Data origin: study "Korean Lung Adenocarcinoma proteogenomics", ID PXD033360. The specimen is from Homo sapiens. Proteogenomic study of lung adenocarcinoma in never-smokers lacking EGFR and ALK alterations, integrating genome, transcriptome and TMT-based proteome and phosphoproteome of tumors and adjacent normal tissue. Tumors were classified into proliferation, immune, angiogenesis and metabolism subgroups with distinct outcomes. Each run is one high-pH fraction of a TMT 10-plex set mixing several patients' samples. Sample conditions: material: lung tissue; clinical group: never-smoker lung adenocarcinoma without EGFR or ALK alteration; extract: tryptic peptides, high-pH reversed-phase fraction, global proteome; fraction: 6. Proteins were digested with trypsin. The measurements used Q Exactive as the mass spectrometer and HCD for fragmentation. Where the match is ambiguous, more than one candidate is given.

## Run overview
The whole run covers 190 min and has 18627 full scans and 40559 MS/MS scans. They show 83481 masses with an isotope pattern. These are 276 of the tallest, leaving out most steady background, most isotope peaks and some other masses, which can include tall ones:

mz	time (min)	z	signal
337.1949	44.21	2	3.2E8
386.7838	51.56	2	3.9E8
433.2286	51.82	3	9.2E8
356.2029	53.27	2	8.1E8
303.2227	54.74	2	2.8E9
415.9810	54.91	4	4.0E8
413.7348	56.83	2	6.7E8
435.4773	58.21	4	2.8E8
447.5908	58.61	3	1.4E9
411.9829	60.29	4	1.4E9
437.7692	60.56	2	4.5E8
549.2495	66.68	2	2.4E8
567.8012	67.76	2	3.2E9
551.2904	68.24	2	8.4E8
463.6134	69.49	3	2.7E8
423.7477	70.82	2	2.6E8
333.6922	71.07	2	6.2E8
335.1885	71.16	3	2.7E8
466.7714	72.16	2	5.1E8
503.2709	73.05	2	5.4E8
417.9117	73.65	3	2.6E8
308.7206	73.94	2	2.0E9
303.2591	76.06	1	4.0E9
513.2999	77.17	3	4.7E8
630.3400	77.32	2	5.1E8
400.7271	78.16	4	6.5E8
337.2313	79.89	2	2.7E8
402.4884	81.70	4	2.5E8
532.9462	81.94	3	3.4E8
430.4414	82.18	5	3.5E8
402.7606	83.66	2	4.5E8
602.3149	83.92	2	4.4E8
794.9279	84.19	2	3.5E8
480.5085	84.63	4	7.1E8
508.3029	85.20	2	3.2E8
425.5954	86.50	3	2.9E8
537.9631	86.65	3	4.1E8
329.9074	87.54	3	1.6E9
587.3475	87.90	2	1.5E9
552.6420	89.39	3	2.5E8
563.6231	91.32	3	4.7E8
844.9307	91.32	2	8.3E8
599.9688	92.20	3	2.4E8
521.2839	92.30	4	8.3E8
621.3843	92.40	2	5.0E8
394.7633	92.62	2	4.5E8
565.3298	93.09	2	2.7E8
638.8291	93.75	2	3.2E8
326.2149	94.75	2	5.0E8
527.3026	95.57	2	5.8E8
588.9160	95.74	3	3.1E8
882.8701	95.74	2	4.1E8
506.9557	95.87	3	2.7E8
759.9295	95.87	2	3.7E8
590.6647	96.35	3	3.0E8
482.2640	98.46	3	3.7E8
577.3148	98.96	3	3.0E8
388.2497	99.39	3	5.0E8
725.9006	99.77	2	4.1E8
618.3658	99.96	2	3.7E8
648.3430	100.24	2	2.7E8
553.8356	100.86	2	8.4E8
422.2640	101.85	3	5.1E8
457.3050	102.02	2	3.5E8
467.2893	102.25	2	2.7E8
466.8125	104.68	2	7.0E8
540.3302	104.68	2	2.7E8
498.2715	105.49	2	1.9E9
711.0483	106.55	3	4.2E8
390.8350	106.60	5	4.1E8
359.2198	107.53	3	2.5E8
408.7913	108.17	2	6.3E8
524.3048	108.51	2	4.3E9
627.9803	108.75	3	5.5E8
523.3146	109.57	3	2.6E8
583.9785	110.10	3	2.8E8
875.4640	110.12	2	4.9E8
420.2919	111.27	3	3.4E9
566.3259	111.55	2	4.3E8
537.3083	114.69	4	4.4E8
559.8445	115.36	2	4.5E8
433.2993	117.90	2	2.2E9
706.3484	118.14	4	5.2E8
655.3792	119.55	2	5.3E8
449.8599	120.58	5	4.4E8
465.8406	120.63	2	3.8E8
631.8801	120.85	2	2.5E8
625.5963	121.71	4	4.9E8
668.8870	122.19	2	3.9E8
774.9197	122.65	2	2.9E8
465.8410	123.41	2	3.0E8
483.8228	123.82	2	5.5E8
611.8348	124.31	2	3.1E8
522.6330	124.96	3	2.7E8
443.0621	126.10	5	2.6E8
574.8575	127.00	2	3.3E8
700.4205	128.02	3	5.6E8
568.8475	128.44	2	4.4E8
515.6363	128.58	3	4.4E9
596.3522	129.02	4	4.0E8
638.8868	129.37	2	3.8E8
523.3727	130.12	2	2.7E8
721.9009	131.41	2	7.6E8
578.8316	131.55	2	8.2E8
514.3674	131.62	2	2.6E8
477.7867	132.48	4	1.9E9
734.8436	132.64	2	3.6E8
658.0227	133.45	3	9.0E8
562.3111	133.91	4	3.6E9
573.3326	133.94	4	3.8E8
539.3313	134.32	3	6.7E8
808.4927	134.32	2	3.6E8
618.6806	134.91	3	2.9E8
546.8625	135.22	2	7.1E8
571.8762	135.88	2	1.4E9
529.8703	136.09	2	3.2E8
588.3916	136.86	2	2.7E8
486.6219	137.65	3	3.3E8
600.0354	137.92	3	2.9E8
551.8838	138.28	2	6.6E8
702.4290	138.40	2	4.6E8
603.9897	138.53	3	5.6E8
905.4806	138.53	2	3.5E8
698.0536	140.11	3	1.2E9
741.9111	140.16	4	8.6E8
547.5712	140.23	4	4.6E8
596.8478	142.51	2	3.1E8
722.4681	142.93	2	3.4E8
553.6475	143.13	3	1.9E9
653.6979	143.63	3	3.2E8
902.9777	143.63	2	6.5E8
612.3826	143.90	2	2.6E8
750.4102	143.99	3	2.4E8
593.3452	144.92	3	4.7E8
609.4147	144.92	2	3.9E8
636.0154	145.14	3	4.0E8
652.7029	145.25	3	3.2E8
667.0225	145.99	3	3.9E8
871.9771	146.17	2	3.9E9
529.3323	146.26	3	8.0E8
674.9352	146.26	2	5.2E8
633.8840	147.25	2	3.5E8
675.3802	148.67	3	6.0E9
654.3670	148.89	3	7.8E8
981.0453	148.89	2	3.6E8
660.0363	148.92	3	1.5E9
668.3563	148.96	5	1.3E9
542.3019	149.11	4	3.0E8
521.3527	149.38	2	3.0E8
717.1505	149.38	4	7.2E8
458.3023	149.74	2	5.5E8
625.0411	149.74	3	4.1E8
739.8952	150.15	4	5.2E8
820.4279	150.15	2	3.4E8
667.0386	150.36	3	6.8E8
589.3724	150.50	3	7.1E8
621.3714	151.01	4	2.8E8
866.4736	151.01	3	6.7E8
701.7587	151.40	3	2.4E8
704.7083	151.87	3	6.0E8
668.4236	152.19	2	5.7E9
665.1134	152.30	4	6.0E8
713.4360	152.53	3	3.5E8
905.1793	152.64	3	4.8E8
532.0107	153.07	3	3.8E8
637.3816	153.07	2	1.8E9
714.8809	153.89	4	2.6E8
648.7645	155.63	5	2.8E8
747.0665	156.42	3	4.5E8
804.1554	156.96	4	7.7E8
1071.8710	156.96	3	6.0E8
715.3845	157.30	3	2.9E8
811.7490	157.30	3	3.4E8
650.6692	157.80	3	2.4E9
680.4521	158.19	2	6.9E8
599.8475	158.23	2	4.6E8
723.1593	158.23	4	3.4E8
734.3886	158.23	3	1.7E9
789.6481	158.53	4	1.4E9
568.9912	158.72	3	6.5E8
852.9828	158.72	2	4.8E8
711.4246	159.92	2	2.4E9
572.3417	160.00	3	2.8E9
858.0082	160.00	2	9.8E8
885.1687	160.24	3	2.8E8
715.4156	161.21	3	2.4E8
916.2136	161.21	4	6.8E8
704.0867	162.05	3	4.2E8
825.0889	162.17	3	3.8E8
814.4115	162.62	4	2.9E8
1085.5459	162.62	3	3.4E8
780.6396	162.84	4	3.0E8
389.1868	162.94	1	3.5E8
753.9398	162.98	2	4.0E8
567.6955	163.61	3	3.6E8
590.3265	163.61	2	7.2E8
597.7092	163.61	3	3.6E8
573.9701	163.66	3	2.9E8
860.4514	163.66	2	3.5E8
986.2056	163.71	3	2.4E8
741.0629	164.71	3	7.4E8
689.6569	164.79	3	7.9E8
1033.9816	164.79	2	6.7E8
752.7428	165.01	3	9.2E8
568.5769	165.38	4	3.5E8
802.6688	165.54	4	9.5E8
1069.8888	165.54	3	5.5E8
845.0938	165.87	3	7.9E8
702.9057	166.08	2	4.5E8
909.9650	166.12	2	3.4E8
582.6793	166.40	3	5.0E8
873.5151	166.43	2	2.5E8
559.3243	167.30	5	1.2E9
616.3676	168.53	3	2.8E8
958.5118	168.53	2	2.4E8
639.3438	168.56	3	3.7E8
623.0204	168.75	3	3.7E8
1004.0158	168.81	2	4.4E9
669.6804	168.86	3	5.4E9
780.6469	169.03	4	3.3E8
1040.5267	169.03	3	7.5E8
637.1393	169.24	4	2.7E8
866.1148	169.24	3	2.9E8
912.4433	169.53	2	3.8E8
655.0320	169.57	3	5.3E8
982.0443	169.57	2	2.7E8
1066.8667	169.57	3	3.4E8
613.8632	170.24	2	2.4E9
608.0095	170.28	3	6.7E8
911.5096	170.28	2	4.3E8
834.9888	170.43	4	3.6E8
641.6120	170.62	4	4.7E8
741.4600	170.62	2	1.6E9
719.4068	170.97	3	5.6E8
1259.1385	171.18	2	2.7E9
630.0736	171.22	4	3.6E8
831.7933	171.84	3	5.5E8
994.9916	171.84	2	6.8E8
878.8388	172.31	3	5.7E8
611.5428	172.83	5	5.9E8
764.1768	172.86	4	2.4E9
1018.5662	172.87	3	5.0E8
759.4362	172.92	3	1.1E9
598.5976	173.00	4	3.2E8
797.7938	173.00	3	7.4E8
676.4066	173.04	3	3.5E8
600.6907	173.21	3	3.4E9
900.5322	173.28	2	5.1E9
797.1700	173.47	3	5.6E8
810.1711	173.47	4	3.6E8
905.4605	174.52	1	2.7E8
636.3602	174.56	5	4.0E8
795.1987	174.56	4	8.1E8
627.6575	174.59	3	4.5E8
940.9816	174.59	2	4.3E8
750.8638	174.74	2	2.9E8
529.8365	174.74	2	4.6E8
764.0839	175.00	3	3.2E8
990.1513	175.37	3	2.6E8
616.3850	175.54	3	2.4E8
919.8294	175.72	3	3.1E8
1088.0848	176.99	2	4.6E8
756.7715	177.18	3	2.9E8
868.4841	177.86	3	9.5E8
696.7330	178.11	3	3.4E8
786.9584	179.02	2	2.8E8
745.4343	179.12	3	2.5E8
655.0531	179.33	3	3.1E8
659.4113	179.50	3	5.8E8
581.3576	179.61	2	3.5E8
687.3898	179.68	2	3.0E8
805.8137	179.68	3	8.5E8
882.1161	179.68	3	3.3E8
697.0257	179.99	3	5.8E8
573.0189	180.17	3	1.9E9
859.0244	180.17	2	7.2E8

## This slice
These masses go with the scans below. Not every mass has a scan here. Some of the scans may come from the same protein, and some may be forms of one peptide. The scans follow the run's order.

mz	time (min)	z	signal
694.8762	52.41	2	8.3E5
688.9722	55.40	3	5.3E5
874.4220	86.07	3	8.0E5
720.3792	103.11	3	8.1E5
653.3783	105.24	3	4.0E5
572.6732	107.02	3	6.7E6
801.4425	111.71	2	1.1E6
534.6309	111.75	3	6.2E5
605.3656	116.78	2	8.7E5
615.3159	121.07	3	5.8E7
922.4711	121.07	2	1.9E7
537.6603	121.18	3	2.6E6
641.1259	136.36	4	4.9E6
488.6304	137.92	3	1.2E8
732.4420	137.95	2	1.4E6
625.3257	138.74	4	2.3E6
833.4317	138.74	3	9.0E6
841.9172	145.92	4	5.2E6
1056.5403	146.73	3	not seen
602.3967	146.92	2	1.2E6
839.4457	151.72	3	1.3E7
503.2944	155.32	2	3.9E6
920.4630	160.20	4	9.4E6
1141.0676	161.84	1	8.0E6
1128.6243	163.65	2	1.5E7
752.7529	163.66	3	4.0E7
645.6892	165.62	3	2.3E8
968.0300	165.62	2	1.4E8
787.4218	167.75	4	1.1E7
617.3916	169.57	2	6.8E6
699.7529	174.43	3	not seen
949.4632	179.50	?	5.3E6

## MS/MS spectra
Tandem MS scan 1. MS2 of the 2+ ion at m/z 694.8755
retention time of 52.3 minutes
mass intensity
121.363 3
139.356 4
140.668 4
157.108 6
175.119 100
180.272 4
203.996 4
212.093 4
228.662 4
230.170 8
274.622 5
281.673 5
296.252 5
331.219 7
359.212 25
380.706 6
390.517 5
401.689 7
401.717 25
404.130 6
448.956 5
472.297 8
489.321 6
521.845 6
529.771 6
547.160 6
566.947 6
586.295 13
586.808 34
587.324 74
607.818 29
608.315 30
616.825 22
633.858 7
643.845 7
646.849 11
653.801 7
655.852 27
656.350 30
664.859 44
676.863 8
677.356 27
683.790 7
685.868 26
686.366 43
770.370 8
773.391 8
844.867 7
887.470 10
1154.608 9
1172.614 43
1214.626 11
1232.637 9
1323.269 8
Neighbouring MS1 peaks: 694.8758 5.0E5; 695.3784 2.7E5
Peptide matches: {"[+229.1629]-ELDGERERR": "95%"}
Peaks accounted for: 175.119 -> y1; 587.324 -> b3; 686.366 -> parent-17^2; 608.315 -> b8^2 M+1; 607.818 -> b8^2; 685.868 -> parent-18^2; 401.717 -> y6^2; 359.212 -> b1; 1214.626 -> b8; 472.297 -> b2; 230.170 -> tag ion; 773.391 -> b5; 331.219 -> y2; 529.771 -> b7^2; 157.108 -> y1-18

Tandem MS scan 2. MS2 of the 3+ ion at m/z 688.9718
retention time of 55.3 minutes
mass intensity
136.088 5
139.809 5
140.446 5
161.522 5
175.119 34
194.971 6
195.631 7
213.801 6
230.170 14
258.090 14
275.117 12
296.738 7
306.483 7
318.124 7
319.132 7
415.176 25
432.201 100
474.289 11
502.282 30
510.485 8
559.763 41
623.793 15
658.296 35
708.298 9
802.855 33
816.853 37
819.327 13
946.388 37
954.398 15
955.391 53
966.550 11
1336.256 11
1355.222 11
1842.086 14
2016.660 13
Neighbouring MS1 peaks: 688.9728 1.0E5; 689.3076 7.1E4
Peptide matches: {"[+229.1629]-SGQC[+57.0215]QGRDQC[+57.0215]PEPC[+57.0215]R at M+1": "90%"}
Peaks accounted for: 432.201 -> y3; 559.763 -> b8^2; 816.853 -> b12^2; 946.388 -> y7; 658.296 -> y5; 175.119 -> y1; 502.282 -> b3; 415.176 -> y3-17; 623.793 -> b9^2; 230.170 -> tag ion; 258.090 -> int(C[+57.0215]P); 474.289 -> a3; 318.124 -> y2-17

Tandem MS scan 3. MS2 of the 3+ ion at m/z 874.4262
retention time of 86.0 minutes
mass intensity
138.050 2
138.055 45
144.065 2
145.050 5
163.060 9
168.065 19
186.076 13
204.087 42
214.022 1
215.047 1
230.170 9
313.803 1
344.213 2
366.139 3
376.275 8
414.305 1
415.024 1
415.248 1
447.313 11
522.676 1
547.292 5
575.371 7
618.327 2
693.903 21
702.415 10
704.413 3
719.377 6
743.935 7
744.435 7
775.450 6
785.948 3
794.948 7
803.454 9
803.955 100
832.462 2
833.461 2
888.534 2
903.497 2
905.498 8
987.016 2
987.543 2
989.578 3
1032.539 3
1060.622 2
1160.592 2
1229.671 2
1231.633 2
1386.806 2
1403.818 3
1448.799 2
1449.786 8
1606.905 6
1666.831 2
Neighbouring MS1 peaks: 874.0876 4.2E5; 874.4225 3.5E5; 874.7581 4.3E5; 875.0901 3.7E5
Peptide matches: {"[+229.1629]-N[+1216.4229]ATLAEQAK[+229.1629] at M+1": "90%"}
Peaks accounted for: 803.955 -> Y1^2; 138.055 -> HexNAc fragment oxonium; 204.087 -> HexNAc oxonium; 168.065 -> HexNAc-2H2O oxonium; 186.076 -> HexNAc-H2O oxonium; 447.313 -> y2; 702.415 -> Y0^2; 230.170 -> tag ion; 905.498 -> Y2^2; 376.275 -> y1; 575.371 -> y3; 775.450 -> y5; 1606.905 -> Y1; 704.413 -> y4; 989.578 -> y7; 1403.818 -> Y0; 366.139 -> HexHexNAc oxonium; 888.534 -> y6; 144.065 -> HexNAc fragment oxonium; 344.213 -> b1; 1060.622 -> y8; 415.248 -> b2

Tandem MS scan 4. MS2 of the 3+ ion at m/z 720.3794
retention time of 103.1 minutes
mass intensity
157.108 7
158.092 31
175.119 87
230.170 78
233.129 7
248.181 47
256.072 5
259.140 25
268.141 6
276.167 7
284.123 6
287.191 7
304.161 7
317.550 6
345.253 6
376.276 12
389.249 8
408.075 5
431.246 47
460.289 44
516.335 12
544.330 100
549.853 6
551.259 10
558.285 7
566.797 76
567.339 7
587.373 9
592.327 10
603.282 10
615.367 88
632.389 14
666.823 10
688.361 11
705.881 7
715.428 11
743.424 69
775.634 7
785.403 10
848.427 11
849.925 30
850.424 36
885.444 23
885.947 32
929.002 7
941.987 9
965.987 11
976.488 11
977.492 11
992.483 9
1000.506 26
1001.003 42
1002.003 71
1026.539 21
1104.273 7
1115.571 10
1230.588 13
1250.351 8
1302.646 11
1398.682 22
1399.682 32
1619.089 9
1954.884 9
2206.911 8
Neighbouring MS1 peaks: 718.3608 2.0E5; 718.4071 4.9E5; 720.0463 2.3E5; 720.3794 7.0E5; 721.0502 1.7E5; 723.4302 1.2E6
Peptide matches: {"[+229.1629]-GGSLAQPADRQQMEALTR at M+1": "99%"}
Peaks accounted for: 544.330 -> b4; 615.367 -> b5; 175.119 -> y1; 230.170 -> tag ion; 566.797 -> y9^2; 743.424 -> b6; 431.246 -> b3; 460.289 -> y4; 850.424 -> b14^2 M+1; 885.947 -> b15^2 M+1; 1399.682 -> y12-17 M+1; 158.092 -> y1-17; 849.925 -> b14^2; 259.140 -> y2-17; 885.444 -> b15^2; 1398.682 -> y12-17; 1026.539 -> b9; 1230.588 -> y10-17; 516.335 -> a4; 715.428 -> a6; 977.492 -> y8 M+1; 848.427 -> y7; 976.488 -> y8; 1115.571 -> y9-17; 785.403 -> b13^2; 587.373 -> a5; 941.987 -> b16^2; 389.249 -> y3; 276.167 -> y2; 558.285 -> y9-17^2; 287.191 -> b1; 157.108 -> y1-18; 284.123 -> int(PAD)

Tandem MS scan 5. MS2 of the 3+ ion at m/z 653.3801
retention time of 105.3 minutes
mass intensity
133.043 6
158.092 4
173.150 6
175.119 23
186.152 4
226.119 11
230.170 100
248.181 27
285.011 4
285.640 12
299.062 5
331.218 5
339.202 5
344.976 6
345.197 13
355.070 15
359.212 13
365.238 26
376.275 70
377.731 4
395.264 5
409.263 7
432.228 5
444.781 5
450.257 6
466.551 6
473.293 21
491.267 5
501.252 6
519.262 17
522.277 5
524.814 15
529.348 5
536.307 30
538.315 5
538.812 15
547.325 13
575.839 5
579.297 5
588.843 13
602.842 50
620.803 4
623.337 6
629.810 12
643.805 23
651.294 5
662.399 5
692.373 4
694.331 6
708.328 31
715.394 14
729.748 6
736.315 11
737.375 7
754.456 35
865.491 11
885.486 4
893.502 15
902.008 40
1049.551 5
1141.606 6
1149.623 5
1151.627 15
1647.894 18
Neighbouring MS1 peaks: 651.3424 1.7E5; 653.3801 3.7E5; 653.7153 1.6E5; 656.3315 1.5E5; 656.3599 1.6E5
Peptide matches: {"[+229.1629]-TK[+229.1629]EAGMQPQLQIR": "99%"}
Peaks accounted for: 230.170 -> tag ion; 602.842 -> b7^2; 754.456 -> y6; 175.119 -> y1; 473.293 -> b5^2; 538.812 -> b6^2; 715.394 -> b9^2; 865.491 -> y7-17; 409.263 -> b3^2; 1141.606 -> y10; 331.218 -> b1; 444.781 -> b4^2; 529.348 -> y4; 339.202 -> int(PQL); 158.092 -> y1-17; 377.731 -> y6^2

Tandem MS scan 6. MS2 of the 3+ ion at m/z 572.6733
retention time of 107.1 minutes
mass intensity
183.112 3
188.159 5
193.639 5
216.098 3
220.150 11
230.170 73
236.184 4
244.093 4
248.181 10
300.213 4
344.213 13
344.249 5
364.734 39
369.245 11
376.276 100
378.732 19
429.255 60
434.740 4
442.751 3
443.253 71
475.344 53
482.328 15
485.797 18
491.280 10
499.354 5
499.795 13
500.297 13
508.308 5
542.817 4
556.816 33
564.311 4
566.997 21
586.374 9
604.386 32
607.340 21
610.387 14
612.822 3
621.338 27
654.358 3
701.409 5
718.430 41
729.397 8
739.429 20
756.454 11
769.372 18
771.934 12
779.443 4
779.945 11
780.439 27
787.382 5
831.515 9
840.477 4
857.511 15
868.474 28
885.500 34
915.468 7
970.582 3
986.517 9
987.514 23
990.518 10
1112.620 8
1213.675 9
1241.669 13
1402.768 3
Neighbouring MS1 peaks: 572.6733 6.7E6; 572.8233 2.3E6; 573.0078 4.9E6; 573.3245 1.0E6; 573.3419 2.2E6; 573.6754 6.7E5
Peptide matches: {"[+229.1629]-RLQEEINEVK[+229.1629]": "99%"}
Peaks accounted for: 376.276 -> y1; 230.170 -> tag ion; 443.253 -> b5^2; 475.344 -> y2; 718.430 -> y4; 885.500 -> b5; 556.816 -> b7^2; 604.386 -> y3; 868.474 -> b5-17; 621.338 -> b8^2; 566.997 -> parent-17^3; 739.429 -> b4-17; 378.732 -> b4^2; 482.328 -> b2-17; 610.387 -> b3-17; 500.297 -> b6^2 M+1; 1241.669 -> b8; 499.795 -> b6^2; 756.454 -> b4; 491.280 -> b6-17^2; 831.515 -> y5; 586.374 -> y3-18; 1213.675 -> a8; 1112.620 -> b7; 499.354 -> b2; 701.409 -> y4-17; 193.639 -> b1^2; 244.093 -> int(NE); 434.740 -> b5-17^2; 612.822 -> b8-17^2; 216.098 -> int(NE-28)

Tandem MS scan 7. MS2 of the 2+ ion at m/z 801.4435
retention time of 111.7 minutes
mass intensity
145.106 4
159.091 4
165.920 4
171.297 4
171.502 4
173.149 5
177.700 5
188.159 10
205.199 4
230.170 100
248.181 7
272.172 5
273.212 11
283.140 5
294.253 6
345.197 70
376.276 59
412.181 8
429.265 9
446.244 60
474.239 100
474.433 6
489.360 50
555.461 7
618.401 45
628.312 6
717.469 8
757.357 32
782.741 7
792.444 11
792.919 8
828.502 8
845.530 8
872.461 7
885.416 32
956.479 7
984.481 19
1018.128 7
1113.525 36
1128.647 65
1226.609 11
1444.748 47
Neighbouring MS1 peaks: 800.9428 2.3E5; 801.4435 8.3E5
Peptide matches: {"[+229.1629]-DEPGEQVELK[+229.1629]": "99%"}
Peaks accounted for: 230.170 -> tag ion; 474.239 -> b2; 345.197 -> b1; 1128.647 -> y8; 446.244 -> a2; 376.276 -> y1; 489.360 -> y2; 618.401 -> y3; 1113.525 -> b8; 757.357 -> b5; 885.416 -> b6; 984.481 -> b7; 1226.609 -> b9; 792.444 -> parent-18^2; 717.469 -> y4; 828.502 -> y5-17; 845.530 -> y5; 412.181 -> int(PGEQ); 628.312 -> b4

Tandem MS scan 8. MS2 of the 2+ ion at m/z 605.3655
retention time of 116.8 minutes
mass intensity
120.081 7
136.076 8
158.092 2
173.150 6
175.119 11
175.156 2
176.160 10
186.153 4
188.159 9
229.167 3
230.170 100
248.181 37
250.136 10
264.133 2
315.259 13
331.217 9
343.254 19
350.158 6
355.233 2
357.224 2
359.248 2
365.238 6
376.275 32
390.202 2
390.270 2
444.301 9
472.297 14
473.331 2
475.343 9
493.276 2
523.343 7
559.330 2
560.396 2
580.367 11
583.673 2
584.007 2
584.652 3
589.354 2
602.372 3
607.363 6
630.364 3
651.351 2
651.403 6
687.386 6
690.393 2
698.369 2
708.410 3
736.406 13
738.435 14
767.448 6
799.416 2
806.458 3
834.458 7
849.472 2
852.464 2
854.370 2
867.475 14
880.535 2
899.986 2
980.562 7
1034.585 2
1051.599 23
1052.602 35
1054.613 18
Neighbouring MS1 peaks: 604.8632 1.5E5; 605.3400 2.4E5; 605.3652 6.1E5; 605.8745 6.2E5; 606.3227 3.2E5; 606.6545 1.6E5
Peptide matches: {"[+229.1629]-LSEAGFK[+229.1629]": "50%", "[+229.1629]-LESAGFK[+229.1629]": "45%"}
Peaks accounted for under the best match: 230.170 -> tag ion; 376.275 -> y1; 343.254 -> b1; 867.475 -> y6; 315.259 -> a1; 580.367 -> y3; 834.458 -> b6; 523.343 -> y2; 120.081 -> immonium F; 651.403 -> y4; 687.386 -> b5; 630.364 -> b4; 806.458 -> a6; 602.372 -> a4; 559.330 -> b3; 849.472 -> y6-18; 359.248 -> y1-17

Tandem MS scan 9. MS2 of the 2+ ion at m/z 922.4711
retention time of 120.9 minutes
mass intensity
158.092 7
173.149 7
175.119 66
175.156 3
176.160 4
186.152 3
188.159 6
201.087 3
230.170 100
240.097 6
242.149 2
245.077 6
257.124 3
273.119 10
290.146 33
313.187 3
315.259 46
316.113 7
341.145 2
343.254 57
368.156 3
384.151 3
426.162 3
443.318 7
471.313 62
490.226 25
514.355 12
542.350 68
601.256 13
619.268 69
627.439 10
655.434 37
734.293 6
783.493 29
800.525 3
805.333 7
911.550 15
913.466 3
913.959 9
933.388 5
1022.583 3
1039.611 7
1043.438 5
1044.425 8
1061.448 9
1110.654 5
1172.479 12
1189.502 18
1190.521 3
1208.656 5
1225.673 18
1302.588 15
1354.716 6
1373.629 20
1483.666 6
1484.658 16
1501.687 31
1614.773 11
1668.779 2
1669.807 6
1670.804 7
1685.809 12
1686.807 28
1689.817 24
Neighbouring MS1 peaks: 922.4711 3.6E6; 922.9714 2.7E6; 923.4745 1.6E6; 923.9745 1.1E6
Peptide matches: {"[+229.1629]-IQALQQQADEAEDR": "99%"}
Peaks accounted for: 230.170 -> tag ion; 619.268 -> y5; 542.350 -> b3; 175.119 -> y1; 471.313 -> b2; 343.254 -> b1; 315.259 -> a1; 655.434 -> b4; 290.146 -> y2; 1501.687 -> y13; 783.493 -> b5; 490.226 -> y4; 1373.629 -> y12; 1225.673 -> b9; 1189.502 -> y10; 1484.658 -> y13-17; 1302.588 -> y11; 911.550 -> b6; 601.256 -> y5-18; 514.355 -> a3; 1172.479 -> y10-17; 627.439 -> a4; 273.119 -> y2-17; 1061.448 -> y9; 913.959 -> parent-17^2; 1044.425 -> y9-17; 805.333 -> y7; 1039.611 -> b7; 158.092 -> y1-17; 316.113 -> int(ADE); 443.318 -> a2; 245.077 -> int(DE); 734.293 -> y6; 1483.666 -> y13-18; 1354.716 -> b10; 1208.656 -> b9-17; 933.388 -> y8; 1110.654 -> b8; 1043.438 -> y9-18; 201.087 -> int(EA); 313.187 -> int(QAL); 913.466 -> parent-18^2; 257.124 -> int(QQ); 1022.583 -> b7-17; 242.149 -> int(LQ)

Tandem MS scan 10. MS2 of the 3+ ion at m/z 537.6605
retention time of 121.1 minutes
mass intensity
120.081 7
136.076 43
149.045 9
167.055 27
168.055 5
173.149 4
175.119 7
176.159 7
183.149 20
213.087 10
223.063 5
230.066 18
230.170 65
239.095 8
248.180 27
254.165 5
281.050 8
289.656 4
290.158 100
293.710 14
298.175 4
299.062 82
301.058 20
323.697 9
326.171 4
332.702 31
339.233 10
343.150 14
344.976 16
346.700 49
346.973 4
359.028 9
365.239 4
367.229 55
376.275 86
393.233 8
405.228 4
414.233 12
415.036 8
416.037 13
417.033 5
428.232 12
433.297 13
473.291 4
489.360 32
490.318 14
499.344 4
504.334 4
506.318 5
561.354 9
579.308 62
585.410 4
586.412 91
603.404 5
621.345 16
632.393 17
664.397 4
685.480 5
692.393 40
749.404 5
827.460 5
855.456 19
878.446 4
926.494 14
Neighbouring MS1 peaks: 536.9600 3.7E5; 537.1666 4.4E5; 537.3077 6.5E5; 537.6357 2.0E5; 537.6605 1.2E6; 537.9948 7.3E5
Peptide matches: {"[+229.1629]-HPDIYAVPIK[+229.1629]": "99%"}
Peaks accounted for: 290.158 -> b3^2; 586.412 -> y3; 376.275 -> y1; 230.170 -> tag ion; 579.308 -> b3; 367.229 -> b1; 346.700 -> b4^2; 136.076 -> immonium Y; 692.393 -> b4; 489.360 -> y2; 855.456 -> b5; 293.710 -> y3^2; 926.494 -> b6; 428.232 -> b5^2; 339.233 -> a1; 213.087 -> int(PD); 685.480 -> y4; 827.460 -> a5; 664.397 -> a4; 326.171 -> int(PDI)
Apparently also in the isolation window: [+229.1629]-YIDQEELNK[+229.1629] [z=3] - 490.318 -> y2; 506.318 -> b2; 603.404 -> y3; 621.345 -> b3; 749.404 -> b4; 878.446 -> b5

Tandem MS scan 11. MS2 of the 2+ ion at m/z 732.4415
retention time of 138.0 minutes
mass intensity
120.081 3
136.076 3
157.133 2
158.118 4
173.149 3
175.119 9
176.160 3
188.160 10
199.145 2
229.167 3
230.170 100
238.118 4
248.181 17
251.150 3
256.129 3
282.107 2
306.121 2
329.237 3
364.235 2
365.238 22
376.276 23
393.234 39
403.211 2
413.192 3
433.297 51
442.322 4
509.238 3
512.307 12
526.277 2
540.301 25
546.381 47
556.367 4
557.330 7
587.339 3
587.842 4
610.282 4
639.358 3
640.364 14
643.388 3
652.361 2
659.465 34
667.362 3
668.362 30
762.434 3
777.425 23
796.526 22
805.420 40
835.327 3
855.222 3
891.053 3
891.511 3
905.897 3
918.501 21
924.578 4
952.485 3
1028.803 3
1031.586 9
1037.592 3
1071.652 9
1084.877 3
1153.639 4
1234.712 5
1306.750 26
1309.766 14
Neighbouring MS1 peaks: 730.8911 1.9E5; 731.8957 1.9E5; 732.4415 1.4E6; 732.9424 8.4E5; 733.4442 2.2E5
Peptide matches: {"[+229.1629]-YFQHLLGK[+229.1629]": "99%"}
Peaks accounted for: 230.170 -> tag ion; 433.297 -> y2; 546.381 -> y3; 805.420 -> b4; 393.234 -> b1; 659.465 -> y4; 668.362 -> b3; 540.301 -> b2; 777.425 -> a4; 376.276 -> y1; 365.238 -> a1; 796.526 -> y5; 918.501 -> b5; 640.364 -> a3; 512.307 -> a2; 1071.652 -> y7; 1031.586 -> b6; 924.578 -> y6; 136.076 -> immonium Y; 251.150 -> int(HL); 413.192 -> int(FQH); 120.081 -> immonium F; 526.277 -> int(FQHL); 364.235 -> int(HLL); 403.211 -> b4^2

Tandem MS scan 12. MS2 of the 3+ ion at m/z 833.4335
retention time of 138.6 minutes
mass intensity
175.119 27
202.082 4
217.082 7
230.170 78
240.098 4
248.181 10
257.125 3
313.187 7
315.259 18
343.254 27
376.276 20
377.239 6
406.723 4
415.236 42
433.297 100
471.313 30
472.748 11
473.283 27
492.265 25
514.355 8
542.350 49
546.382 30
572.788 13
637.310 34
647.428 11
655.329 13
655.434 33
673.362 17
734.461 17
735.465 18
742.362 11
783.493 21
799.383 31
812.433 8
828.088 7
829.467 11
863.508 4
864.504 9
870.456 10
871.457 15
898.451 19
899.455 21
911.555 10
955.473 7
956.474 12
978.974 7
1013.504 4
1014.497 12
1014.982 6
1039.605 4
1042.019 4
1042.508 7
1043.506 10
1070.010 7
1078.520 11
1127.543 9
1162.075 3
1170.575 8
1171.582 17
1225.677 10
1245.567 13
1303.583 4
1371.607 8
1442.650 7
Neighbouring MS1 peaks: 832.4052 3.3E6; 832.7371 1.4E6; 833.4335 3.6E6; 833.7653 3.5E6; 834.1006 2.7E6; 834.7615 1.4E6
Compared with scan 9, the neutral mass is about 654.35 Da heavier. Shared peaks include that scan's b2, b3, b4, b5, b6, b7, b9 and y1.
Peptide matches: {"[+229.1629]-IQALQQQADEAEDRAQ[+0.9840]GLQR": "95%"}
Peaks accounted for: 230.170 -> tag ion; 542.350 -> b3; 415.236 -> y7^2; 637.310 -> y11^2; 655.434 -> b4; 471.313 -> b2; 175.119 -> y1; 473.283 -> y4; 343.254 -> b1; 783.493 -> b5; 315.259 -> a1; 673.362 -> y6; 572.788 -> y10^2; 1014.497 -> y18^2; 829.467 -> y7; 1078.520 -> y19^2; 472.748 -> y8^2; 911.555 -> b6; 1225.677 -> b9; 1127.543 -> y10-17; 812.433 -> y7-17; 1371.607 -> y12-17; 514.355 -> a3; 1070.010 -> y19-17^2; 978.974 -> y17^2; 1442.650 -> y13-17; 313.187 -> int(QAL); 1039.605 -> b7; 406.723 -> y7-17^2; 1013.504 -> b16^2; 1042.019 -> b17^2; 257.125 -> int(QQ)

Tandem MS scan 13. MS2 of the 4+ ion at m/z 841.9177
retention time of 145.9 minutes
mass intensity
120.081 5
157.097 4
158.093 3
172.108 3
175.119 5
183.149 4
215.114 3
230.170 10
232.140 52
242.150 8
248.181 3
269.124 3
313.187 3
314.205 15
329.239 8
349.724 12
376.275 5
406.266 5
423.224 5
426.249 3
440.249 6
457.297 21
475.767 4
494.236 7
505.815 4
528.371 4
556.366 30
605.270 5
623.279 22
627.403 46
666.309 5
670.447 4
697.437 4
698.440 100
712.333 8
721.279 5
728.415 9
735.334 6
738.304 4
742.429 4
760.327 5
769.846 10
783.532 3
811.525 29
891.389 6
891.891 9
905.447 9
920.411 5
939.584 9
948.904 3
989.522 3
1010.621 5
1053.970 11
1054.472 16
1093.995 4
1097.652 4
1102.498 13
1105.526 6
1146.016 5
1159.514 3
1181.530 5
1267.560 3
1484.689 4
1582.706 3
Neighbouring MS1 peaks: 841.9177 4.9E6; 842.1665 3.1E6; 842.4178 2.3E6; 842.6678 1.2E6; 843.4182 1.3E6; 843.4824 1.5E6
Peptide matches: {"[+229.1629]-VQVAALQASPPLDQDDRAFEVM[+15.9949]DEFDGR": "90%"}
Peaks accounted for: 698.440 -> b5; 232.140 -> y2; 627.403 -> b4; 556.366 -> b3; 811.525 -> b6; 623.279 -> y5; 457.297 -> b2; 230.170 -> tag ion; 939.584 -> b7; 329.239 -> b1; 242.150 -> int(LQ); 494.236 -> y4; 735.334 -> y12-18^2; 175.119 -> y1; 920.411 -> y8-64; 120.081 -> immonium F; 721.279 -> y6-17; 666.309 -> int(PPLDQD); 605.270 -> y5-18; 423.224 -> int(PPLD); 1010.621 -> b8; 1097.652 -> b9; 670.447 -> a5; 528.371 -> a3; 738.304 -> y6; 158.093 -> y1-17; 215.114 -> y2-17; 1267.560 -> y11-64; 783.532 -> a6; 313.187 -> int(ALQ)

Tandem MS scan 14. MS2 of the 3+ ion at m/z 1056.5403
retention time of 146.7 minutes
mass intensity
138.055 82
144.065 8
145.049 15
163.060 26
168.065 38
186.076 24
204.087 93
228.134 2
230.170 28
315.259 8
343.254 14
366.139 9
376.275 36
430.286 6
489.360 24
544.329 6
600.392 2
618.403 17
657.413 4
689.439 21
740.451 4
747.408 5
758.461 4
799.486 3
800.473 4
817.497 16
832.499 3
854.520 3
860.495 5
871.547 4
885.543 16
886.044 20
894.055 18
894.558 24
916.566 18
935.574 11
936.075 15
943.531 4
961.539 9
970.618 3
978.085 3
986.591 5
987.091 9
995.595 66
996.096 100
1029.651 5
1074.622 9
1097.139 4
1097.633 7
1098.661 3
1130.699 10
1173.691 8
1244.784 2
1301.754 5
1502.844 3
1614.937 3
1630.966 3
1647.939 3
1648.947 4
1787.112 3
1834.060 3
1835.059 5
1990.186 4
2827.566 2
Peptide matches: {"[+229.1629]-ISN[+1378.4757]LTIVQAEIK[+229.1629] at M+2": "90%"}
Peaks accounted for: 996.096 -> Y1^2 M+1; 204.087 -> HexNAc oxonium; 138.055 -> HexNAc fragment oxonium; 995.595 -> Y1^2; 168.065 -> HexNAc-2H2O oxonium; 376.275 -> y1; 230.170 -> tag ion; 186.076 -> HexNAc-H2O oxonium; 894.558 -> Y0^2 M+1; 489.360 -> y2; 689.439 -> y4; 894.055 -> Y0^2; 916.566 -> y6; 618.403 -> y3; 817.497 -> y5; 343.254 -> b1; 1130.699 -> y8; 366.139 -> HexHexNAc oxonium; 315.259 -> a1; 144.065 -> HexNAc fragment oxonium; 1097.633 -> Y2^2 M+1; 430.286 -> b2; 544.329 -> b3; 1029.651 -> y7; 657.413 -> b4; 800.473 -> y5-17; 871.547 -> b6; 1097.139 -> Y2^2; 758.461 -> b5; 1990.186 -> Y1; 740.451 -> b5-18; 799.486 -> y5-18; 1787.112 -> Y0; 970.618 -> b7; 854.520 -> b6-17; 228.134 -> int(NL); 600.392 -> y3-18

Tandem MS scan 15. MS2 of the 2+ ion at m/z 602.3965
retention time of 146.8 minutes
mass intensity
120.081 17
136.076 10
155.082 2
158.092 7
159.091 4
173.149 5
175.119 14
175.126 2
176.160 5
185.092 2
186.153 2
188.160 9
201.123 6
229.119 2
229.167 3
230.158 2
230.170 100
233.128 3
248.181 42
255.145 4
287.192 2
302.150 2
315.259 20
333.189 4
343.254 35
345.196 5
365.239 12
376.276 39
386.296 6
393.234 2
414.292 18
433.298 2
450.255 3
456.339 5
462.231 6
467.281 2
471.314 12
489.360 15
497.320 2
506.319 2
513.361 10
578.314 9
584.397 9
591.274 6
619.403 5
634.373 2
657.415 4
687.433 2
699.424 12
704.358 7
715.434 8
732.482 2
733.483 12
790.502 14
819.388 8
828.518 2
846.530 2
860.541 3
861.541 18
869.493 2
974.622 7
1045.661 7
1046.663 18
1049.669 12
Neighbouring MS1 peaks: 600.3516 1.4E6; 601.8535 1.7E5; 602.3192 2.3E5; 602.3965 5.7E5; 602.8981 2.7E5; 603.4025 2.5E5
Peptide matches: {"[+229.1629]-LAGPFLK[+229.1629]": "90%"}
Peaks accounted for: 230.170 -> tag ion; 376.276 -> y1; 343.254 -> b1; 315.259 -> a1; 861.541 -> y6; 414.292 -> b2; 120.081 -> immonium F; 489.360 -> y2; 790.502 -> y5; 471.314 -> b3; 733.483 -> y4; 715.434 -> b5; 386.296 -> a2; 619.403 -> y3-17; 828.518 -> b6; 302.150 -> int(GPF)

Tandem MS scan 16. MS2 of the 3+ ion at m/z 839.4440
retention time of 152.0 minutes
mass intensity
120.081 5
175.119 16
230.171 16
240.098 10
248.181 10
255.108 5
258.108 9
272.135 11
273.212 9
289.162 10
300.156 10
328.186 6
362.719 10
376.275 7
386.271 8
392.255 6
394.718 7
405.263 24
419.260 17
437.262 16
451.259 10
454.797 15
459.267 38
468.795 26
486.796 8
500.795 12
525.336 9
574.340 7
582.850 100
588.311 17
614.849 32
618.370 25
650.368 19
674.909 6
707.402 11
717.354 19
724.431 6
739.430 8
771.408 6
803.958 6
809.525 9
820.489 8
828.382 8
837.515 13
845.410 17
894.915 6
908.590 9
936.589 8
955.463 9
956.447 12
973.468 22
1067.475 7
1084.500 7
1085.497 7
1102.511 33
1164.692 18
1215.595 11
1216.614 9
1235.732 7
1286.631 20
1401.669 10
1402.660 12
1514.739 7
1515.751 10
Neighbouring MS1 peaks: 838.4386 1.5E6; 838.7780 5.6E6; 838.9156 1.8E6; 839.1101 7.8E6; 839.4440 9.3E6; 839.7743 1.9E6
Peptide matches: no reliable match

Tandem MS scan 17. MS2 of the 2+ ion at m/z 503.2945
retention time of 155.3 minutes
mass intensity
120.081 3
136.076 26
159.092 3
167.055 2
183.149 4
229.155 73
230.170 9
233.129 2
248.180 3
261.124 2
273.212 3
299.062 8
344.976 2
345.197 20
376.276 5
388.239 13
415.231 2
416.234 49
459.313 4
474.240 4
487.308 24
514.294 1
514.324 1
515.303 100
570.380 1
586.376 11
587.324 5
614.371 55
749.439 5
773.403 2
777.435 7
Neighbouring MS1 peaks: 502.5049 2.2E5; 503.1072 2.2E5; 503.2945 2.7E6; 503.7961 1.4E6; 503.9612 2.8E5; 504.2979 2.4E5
Peptide matches: {"[+229.1629]-DAVVYPI": "90%"}
Peaks accounted for: 515.303 -> b3; 229.155 -> y2; 614.371 -> b4; 416.234 -> b2; 136.076 -> immonium Y; 487.308 -> a3; 345.197 -> b1; 388.239 -> a2; 586.376 -> a4; 230.170 -> tag ion; 777.435 -> b5; 749.439 -> a5; 233.129 -> int(YP-28); 261.124 -> int(YP)

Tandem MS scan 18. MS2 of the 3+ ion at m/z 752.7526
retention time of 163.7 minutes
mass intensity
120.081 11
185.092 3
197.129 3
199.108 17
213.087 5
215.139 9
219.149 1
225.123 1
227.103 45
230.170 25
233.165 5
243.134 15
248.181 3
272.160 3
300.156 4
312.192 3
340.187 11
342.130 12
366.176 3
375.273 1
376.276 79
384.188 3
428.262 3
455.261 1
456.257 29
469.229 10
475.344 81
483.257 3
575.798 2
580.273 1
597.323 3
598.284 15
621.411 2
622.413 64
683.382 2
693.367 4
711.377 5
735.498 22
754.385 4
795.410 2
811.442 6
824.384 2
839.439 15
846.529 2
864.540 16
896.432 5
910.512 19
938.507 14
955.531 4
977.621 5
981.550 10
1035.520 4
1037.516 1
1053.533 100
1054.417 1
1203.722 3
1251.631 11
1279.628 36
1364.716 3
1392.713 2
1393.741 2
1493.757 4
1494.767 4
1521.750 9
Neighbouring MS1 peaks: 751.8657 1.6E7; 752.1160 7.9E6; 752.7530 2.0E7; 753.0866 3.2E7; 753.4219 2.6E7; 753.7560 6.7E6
Peptide matches: {"[+42.0106]-SGLRPGTQVDPEIELFVK[+229.1629]": "98%"}
Peaks accounted for: 1053.533 -> b10; 475.344 -> y2; 376.276 -> y1; 622.413 -> y3; 227.103 -> int(PE); 1279.628 -> b12; 456.257 -> b4; 230.170 -> tag ion; 735.498 -> y4; 910.512 -> a9; 199.108 -> int(PE-28); 864.540 -> y5; 839.439 -> b8; 243.134 -> int(EI); 598.284 -> int(PGTQVD); 938.507 -> b9; 342.130 -> int(DPE); 120.081 -> immonium F; 1251.631 -> a12; 340.187 -> int(PEI); 469.229 -> int(PEIE); 1521.750 -> b14; 215.139 -> int(EI-28); 811.442 -> a8; 711.377 -> b7; 213.087 -> int(DP); 977.621 -> y6; 693.367 -> b7-18; 1494.767 -> a14 M+1; 300.156 -> b3; 1493.757 -> a14; 1035.520 -> b10-18; 272.160 -> a3; 384.188 -> int(PGTQ); 428.262 -> a4; 483.257 -> int(PGTQV); 185.092 -> int(DP-28); 1364.716 -> a13; 1203.722 -> y8; 575.798 -> b11^2; 846.529 -> y5-18; 1392.713 -> b13; 683.382 -> a7; 225.123 -> int(EI-18)

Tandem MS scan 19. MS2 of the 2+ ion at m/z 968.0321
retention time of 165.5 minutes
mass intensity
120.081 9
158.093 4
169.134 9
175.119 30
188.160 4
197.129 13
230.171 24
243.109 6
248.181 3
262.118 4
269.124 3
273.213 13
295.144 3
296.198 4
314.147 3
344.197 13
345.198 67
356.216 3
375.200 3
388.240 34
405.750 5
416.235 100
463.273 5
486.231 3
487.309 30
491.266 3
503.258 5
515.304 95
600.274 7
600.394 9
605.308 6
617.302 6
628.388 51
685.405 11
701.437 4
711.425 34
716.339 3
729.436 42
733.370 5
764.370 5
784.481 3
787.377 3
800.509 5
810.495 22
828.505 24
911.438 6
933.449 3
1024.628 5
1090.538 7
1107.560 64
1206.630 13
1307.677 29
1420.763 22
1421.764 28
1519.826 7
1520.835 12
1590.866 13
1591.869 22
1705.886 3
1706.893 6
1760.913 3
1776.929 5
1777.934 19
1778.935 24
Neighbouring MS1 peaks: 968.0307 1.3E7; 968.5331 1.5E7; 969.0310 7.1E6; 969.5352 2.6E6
Peptide matches: {"[+229.1629]-DAVITVPVFFNQAER": "99%"}
Peaks accounted for: 416.235 -> b2; 515.304 -> b3; 345.198 -> b1; 1107.560 -> y9; 628.388 -> b4; 729.436 -> b5; 711.425 -> b5-18; 388.240 -> a2; 175.119 -> y1; 487.309 -> a3; 1307.677 -> y11; 1421.764 -> y12 M+1; 230.171 -> tag ion; 828.505 -> b6; 1420.763 -> y12; 810.495 -> b6-18; 1591.869 -> y14 M+1; 1206.630 -> y10; 344.197 -> int(PVF); 197.129 -> int(VP); 1590.866 -> y14; 1520.835 -> y13 M+1; 600.394 -> a4; 120.081 -> immonium F; 169.134 -> int(VP-28); 1090.538 -> y9-17; 1519.826 -> y13; 600.274 -> y5-17; 911.438 -> y7; 243.109 -> int(NQ); 617.302 -> y5; 605.308 -> int(PVFFN); 733.370 -> int(PVFFNQ); 764.370 -> y6; 1024.628 -> b8; 503.258 -> y4; 800.509 -> a6; 158.093 -> y1-17; 296.198 -> int(VPV); 701.437 -> a5; 262.118 -> int(FN); 295.144 -> int(FF); 314.147 -> int(NQA); 375.200 -> y3; 486.231 -> y4-17; 491.266 -> int(PVFF)

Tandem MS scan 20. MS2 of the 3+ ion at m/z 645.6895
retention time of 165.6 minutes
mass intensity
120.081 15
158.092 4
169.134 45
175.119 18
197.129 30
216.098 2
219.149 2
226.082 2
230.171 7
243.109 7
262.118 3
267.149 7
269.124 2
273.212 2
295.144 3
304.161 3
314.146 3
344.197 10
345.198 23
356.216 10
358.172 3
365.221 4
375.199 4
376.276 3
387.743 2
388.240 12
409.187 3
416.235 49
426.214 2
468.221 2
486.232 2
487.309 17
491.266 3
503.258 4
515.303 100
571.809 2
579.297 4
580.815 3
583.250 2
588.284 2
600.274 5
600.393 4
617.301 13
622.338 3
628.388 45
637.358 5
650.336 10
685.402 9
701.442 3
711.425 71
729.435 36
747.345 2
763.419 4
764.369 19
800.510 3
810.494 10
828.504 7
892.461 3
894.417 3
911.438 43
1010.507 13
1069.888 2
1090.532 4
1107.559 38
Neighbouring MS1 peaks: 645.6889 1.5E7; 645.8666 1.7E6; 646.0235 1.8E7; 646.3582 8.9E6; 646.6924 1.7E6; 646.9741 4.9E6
Same neutral mass as scan 19, at another charge and at about the same time. Recurring here: scan 19's b6, y1, y3, y4, y5, y6, y7 and y9.
Peptide matches: {"[+229.1629]-DAVITVPVFFNQAER": "99%"}
Peaks accounted for: 515.303 -> b3; 711.425 -> b5-18; 416.235 -> b2; 628.388 -> b4; 169.134 -> int(VP-28); 911.438 -> y7; 1107.559 -> y9; 729.435 -> b5; 197.129 -> int(VP); 345.198 -> b1; 764.369 -> y6; 175.119 -> y1; 487.309 -> a3; 120.081 -> immonium F; 617.301 -> y5; 1010.507 -> y8; 388.240 -> a2; 810.494 -> b6-18; 344.197 -> int(PVF); 230.171 -> tag ion; 267.149 -> int(FF-28); 828.504 -> b6; 243.109 -> int(NQ); 600.274 -> y5-17; 503.258 -> y4; 600.393 -> a4; 158.092 -> y1-17; 1090.532 -> y9-17; 375.199 -> y3; 491.266 -> int(PVFF); 701.442 -> a5; 800.510 -> a6; 262.118 -> int(FN); 314.146 -> int(NQA); 409.187 -> int(FFN); 295.144 -> int(FF); 304.161 -> y2; 894.417 -> y7-17; 358.172 -> y3-17; 747.345 -> y6-17; 486.232 -> y4-17

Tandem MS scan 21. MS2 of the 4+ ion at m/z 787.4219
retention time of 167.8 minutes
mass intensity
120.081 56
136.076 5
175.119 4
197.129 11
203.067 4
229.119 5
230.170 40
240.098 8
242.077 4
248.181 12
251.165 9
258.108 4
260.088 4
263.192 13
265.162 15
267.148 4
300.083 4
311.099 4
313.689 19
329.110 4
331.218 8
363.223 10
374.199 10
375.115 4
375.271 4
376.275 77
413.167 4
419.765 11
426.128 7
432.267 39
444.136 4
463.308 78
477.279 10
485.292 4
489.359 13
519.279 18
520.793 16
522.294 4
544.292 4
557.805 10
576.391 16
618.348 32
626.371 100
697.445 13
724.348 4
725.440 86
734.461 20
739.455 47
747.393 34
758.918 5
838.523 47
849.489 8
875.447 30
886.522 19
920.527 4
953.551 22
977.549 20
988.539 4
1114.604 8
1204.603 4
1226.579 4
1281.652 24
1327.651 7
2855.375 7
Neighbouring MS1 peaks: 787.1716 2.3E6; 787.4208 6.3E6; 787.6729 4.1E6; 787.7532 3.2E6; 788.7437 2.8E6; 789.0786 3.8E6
Peptide matches: {"[+229.1629]-AMSVEQLTDVLM[+15.9949]NEILHGADGTSIK[+229.1629]": "90%"}
Peaks accounted for: 376.275 -> y1; 230.170 -> tag ion; 747.393 -> b5; 618.348 -> b4; 875.447 -> b6; 734.461 -> y5; 977.549 -> y8; 519.279 -> b3; 576.391 -> y3; 489.359 -> y2; 557.805 -> y9^2; 849.489 -> y6; 1114.604 -> y9; 920.527 -> y7; 1204.603 -> b9; 988.539 -> b7

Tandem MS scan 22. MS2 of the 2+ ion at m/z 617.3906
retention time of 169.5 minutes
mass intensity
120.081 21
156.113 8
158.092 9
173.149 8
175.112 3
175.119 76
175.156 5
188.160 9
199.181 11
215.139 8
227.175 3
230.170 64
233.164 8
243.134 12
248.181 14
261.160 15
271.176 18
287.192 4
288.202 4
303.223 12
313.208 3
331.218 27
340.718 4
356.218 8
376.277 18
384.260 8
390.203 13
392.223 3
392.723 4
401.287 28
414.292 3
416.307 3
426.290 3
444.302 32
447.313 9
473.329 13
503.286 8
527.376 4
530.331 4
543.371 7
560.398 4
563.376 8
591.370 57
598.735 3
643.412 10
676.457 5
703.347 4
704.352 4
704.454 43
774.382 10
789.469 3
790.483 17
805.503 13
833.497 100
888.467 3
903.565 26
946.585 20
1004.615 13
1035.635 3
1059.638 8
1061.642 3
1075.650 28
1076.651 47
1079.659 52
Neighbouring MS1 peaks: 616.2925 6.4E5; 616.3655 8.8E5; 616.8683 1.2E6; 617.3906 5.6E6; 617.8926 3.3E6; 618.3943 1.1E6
Peptide matches: {"[+229.1629]-TLFLELIR": "99%"}
Peaks accounted for: 833.497 -> b5; 175.119 -> y1; 230.170 -> tag ion; 591.370 -> b3; 704.454 -> b4; 444.302 -> b2; 401.287 -> y3; 331.218 -> b1; 903.565 -> y7; 120.081 -> immonium F; 946.585 -> b6; 271.176 -> y2-17; 790.483 -> y6; 261.160 -> int(LF); 390.203 -> int(FLE); 805.503 -> a5; 303.223 -> a1; 243.134 -> int(LE); 199.181 -> int(LI-28); 643.412 -> y5; 158.092 -> y1-17; 233.164 -> int(LF-28); 563.376 -> a3; 215.139 -> int(LE-28); 503.286 -> int(LFLE); 356.218 -> int(LEL); 384.260 -> y3-17; 676.457 -> a4; 288.202 -> y2; 530.331 -> y4; 227.175 -> int(LI); 416.307 -> a2; 313.208 -> y5-18^2; 426.290 -> b2-18

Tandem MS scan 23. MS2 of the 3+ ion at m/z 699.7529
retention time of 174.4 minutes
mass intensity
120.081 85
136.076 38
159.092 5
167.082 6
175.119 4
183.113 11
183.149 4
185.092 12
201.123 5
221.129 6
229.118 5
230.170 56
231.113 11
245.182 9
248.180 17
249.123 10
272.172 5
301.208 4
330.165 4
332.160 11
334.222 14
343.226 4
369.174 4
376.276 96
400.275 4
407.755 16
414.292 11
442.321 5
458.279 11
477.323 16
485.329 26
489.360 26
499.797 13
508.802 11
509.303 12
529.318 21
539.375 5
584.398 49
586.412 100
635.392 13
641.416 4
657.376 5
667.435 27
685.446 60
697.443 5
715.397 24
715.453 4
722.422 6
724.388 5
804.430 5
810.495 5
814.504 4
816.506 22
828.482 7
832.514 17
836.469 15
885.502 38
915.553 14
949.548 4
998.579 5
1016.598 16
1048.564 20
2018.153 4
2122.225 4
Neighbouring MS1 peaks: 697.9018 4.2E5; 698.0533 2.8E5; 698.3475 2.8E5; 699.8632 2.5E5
Peptide matches: {"[+229.1629]-ALAVTFTTFVTEPLK[+229.1629] at M+1": "99%"}
Peaks accounted for: 586.412 -> y3; 376.276 -> y1; 120.081 -> immonium F; 685.446 -> b5; 230.170 -> tag ion; 584.398 -> b4; 667.435 -> b5-18; 489.360 -> y2; 485.329 -> b3; 816.506 -> y5; 832.514 -> b6; 1016.598 -> b8-18; 183.113 -> int(VT-18); 414.292 -> b2; 231.113 -> int(TF-18); 249.123 -> int(TF); 245.182 -> y2^2; 221.129 -> int(TF-28); 697.443 -> y4-18; 201.123 -> int(VT); 715.453 -> y4; 330.165 -> int(VTE); 301.208 -> b1; 814.504 -> b6-18

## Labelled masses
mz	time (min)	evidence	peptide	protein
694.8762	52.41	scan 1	[+229.1629]-ELDGERERR	TPM4
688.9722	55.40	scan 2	[+229.1629]-SGQC[+57.0215]QGRDQC[+57.0215]PEPC[+57.0215]R at M+1	AGRN
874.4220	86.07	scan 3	[+229.1629]-N[+1216.4229]ATLAEQAK[+229.1629] at M+1	HYOU1
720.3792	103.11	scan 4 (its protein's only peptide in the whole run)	[+229.1629]-GGSLAQPADRQQMEALTR at M+1	CLEC11A (rests on one peptide)
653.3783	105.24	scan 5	[+229.1629]-TK[+229.1629]EAGMQPQLQIR	HYOU1
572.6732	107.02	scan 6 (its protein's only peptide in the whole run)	[+229.1629]-RLQEEINEVK[+229.1629]	IKBIP (rests on one peptide)
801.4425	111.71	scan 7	[+229.1629]-DEPGEQVELK[+229.1629]	HYOU1
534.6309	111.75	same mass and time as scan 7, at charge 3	[+229.1629]-DEPGEQVELK[+229.1629]	HYOU1
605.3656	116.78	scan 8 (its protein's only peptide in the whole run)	[+229.1629]-LSEAGFK[+229.1629] (only a guess)	WDR47, if the peptide is right (rests on one peptide)
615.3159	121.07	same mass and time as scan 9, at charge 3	[+229.1629]-IQALQQQADEAEDR	TPM4
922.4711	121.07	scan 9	[+229.1629]-IQALQQQADEAEDR	TPM4
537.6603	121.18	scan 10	[+229.1629]-HPDIYAVPIK[+229.1629]	TJP2
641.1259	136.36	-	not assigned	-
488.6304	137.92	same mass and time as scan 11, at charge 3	[+229.1629]-YFQHLLGK[+229.1629]	HYOU1
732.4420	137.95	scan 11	[+229.1629]-YFQHLLGK[+229.1629]	HYOU1
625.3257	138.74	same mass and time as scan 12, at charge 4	[+229.1629]-IQALQQQADEAEDRAQ[+0.9840]GLQR	TPM4
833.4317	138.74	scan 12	[+229.1629]-IQALQQQADEAEDRAQ[+0.9840]GLQR	TPM4
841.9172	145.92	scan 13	[+229.1629]-VQVAALQASPPLDQDDRAFEVM[+15.9949]DEFDGR	TJP2
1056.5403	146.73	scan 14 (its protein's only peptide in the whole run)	[+229.1629]-ISN[+1378.4757]LTIVQAEIK[+229.1629] at M+2	IKBIP (rests on one peptide)
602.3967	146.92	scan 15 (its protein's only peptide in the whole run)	[+229.1629]-LAGPFLK[+229.1629]	FCHSD1 (rests on one peptide)
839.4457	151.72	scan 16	not assigned	-
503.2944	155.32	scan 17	[+229.1629]-DAVVYPI	HYOU1
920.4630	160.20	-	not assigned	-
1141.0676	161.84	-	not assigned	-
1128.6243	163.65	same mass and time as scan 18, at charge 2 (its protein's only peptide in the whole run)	[+42.0106]-SGLRPGTQVDPEIELFVK[+229.1629]	CLIC2 (rests on one peptide)
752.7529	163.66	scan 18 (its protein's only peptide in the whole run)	[+42.0106]-SGLRPGTQVDPEIELFVK[+229.1629]	CLIC2 (rests on one peptide)
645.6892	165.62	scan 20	[+229.1629]-DAVITVPVFFNQAER	HYOU1
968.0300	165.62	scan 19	[+229.1629]-DAVITVPVFFNQAER	HYOU1
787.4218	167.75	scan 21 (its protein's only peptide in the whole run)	[+229.1629]-AMSVEQLTDVLM[+15.9949]NEILHGADGTSIK[+229.1629]	PTER (rests on one peptide)
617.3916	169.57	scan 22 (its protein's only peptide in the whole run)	[+229.1629]-TLFLELIR	TOE1 (rests on one peptide)
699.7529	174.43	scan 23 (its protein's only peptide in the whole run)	[+229.1629]-ALAVTFTTFVTEPLK[+229.1629] at M+1	CLCC1 (rests on one peptide)
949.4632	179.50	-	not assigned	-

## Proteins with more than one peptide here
- Scans 1, 9 and 12: 3 peptides of Tropomyosin alpha-4 chain (TPM4, P67936). These scans cover residues 14-42 of its 248 residues.
- Scans 3, 5, 7, 11, 17, 19 and 20: 6 peptides of Hypoxia up-regulated protein 1 (HYOU1, Q9Y4L1). These scans cover residues 99-106, 171-185, 250-262, 439-445, 614-623 and 869-877 of its 999 residues.
- Scans 6 and 14: 2 peptides of Inhibitor of nuclear factor kappa-B kinase-interacting protein (IKBIP, Q70UQ0). These scans cover residues 121-130 and 326-337 of its 350 residues.
- Scans 10 and 13: 2 peptides of Tight junction protein 2 (TJP2, Q9UDY2). These scans cover residues 122-149 and 1114-1123 of its 1190 residues.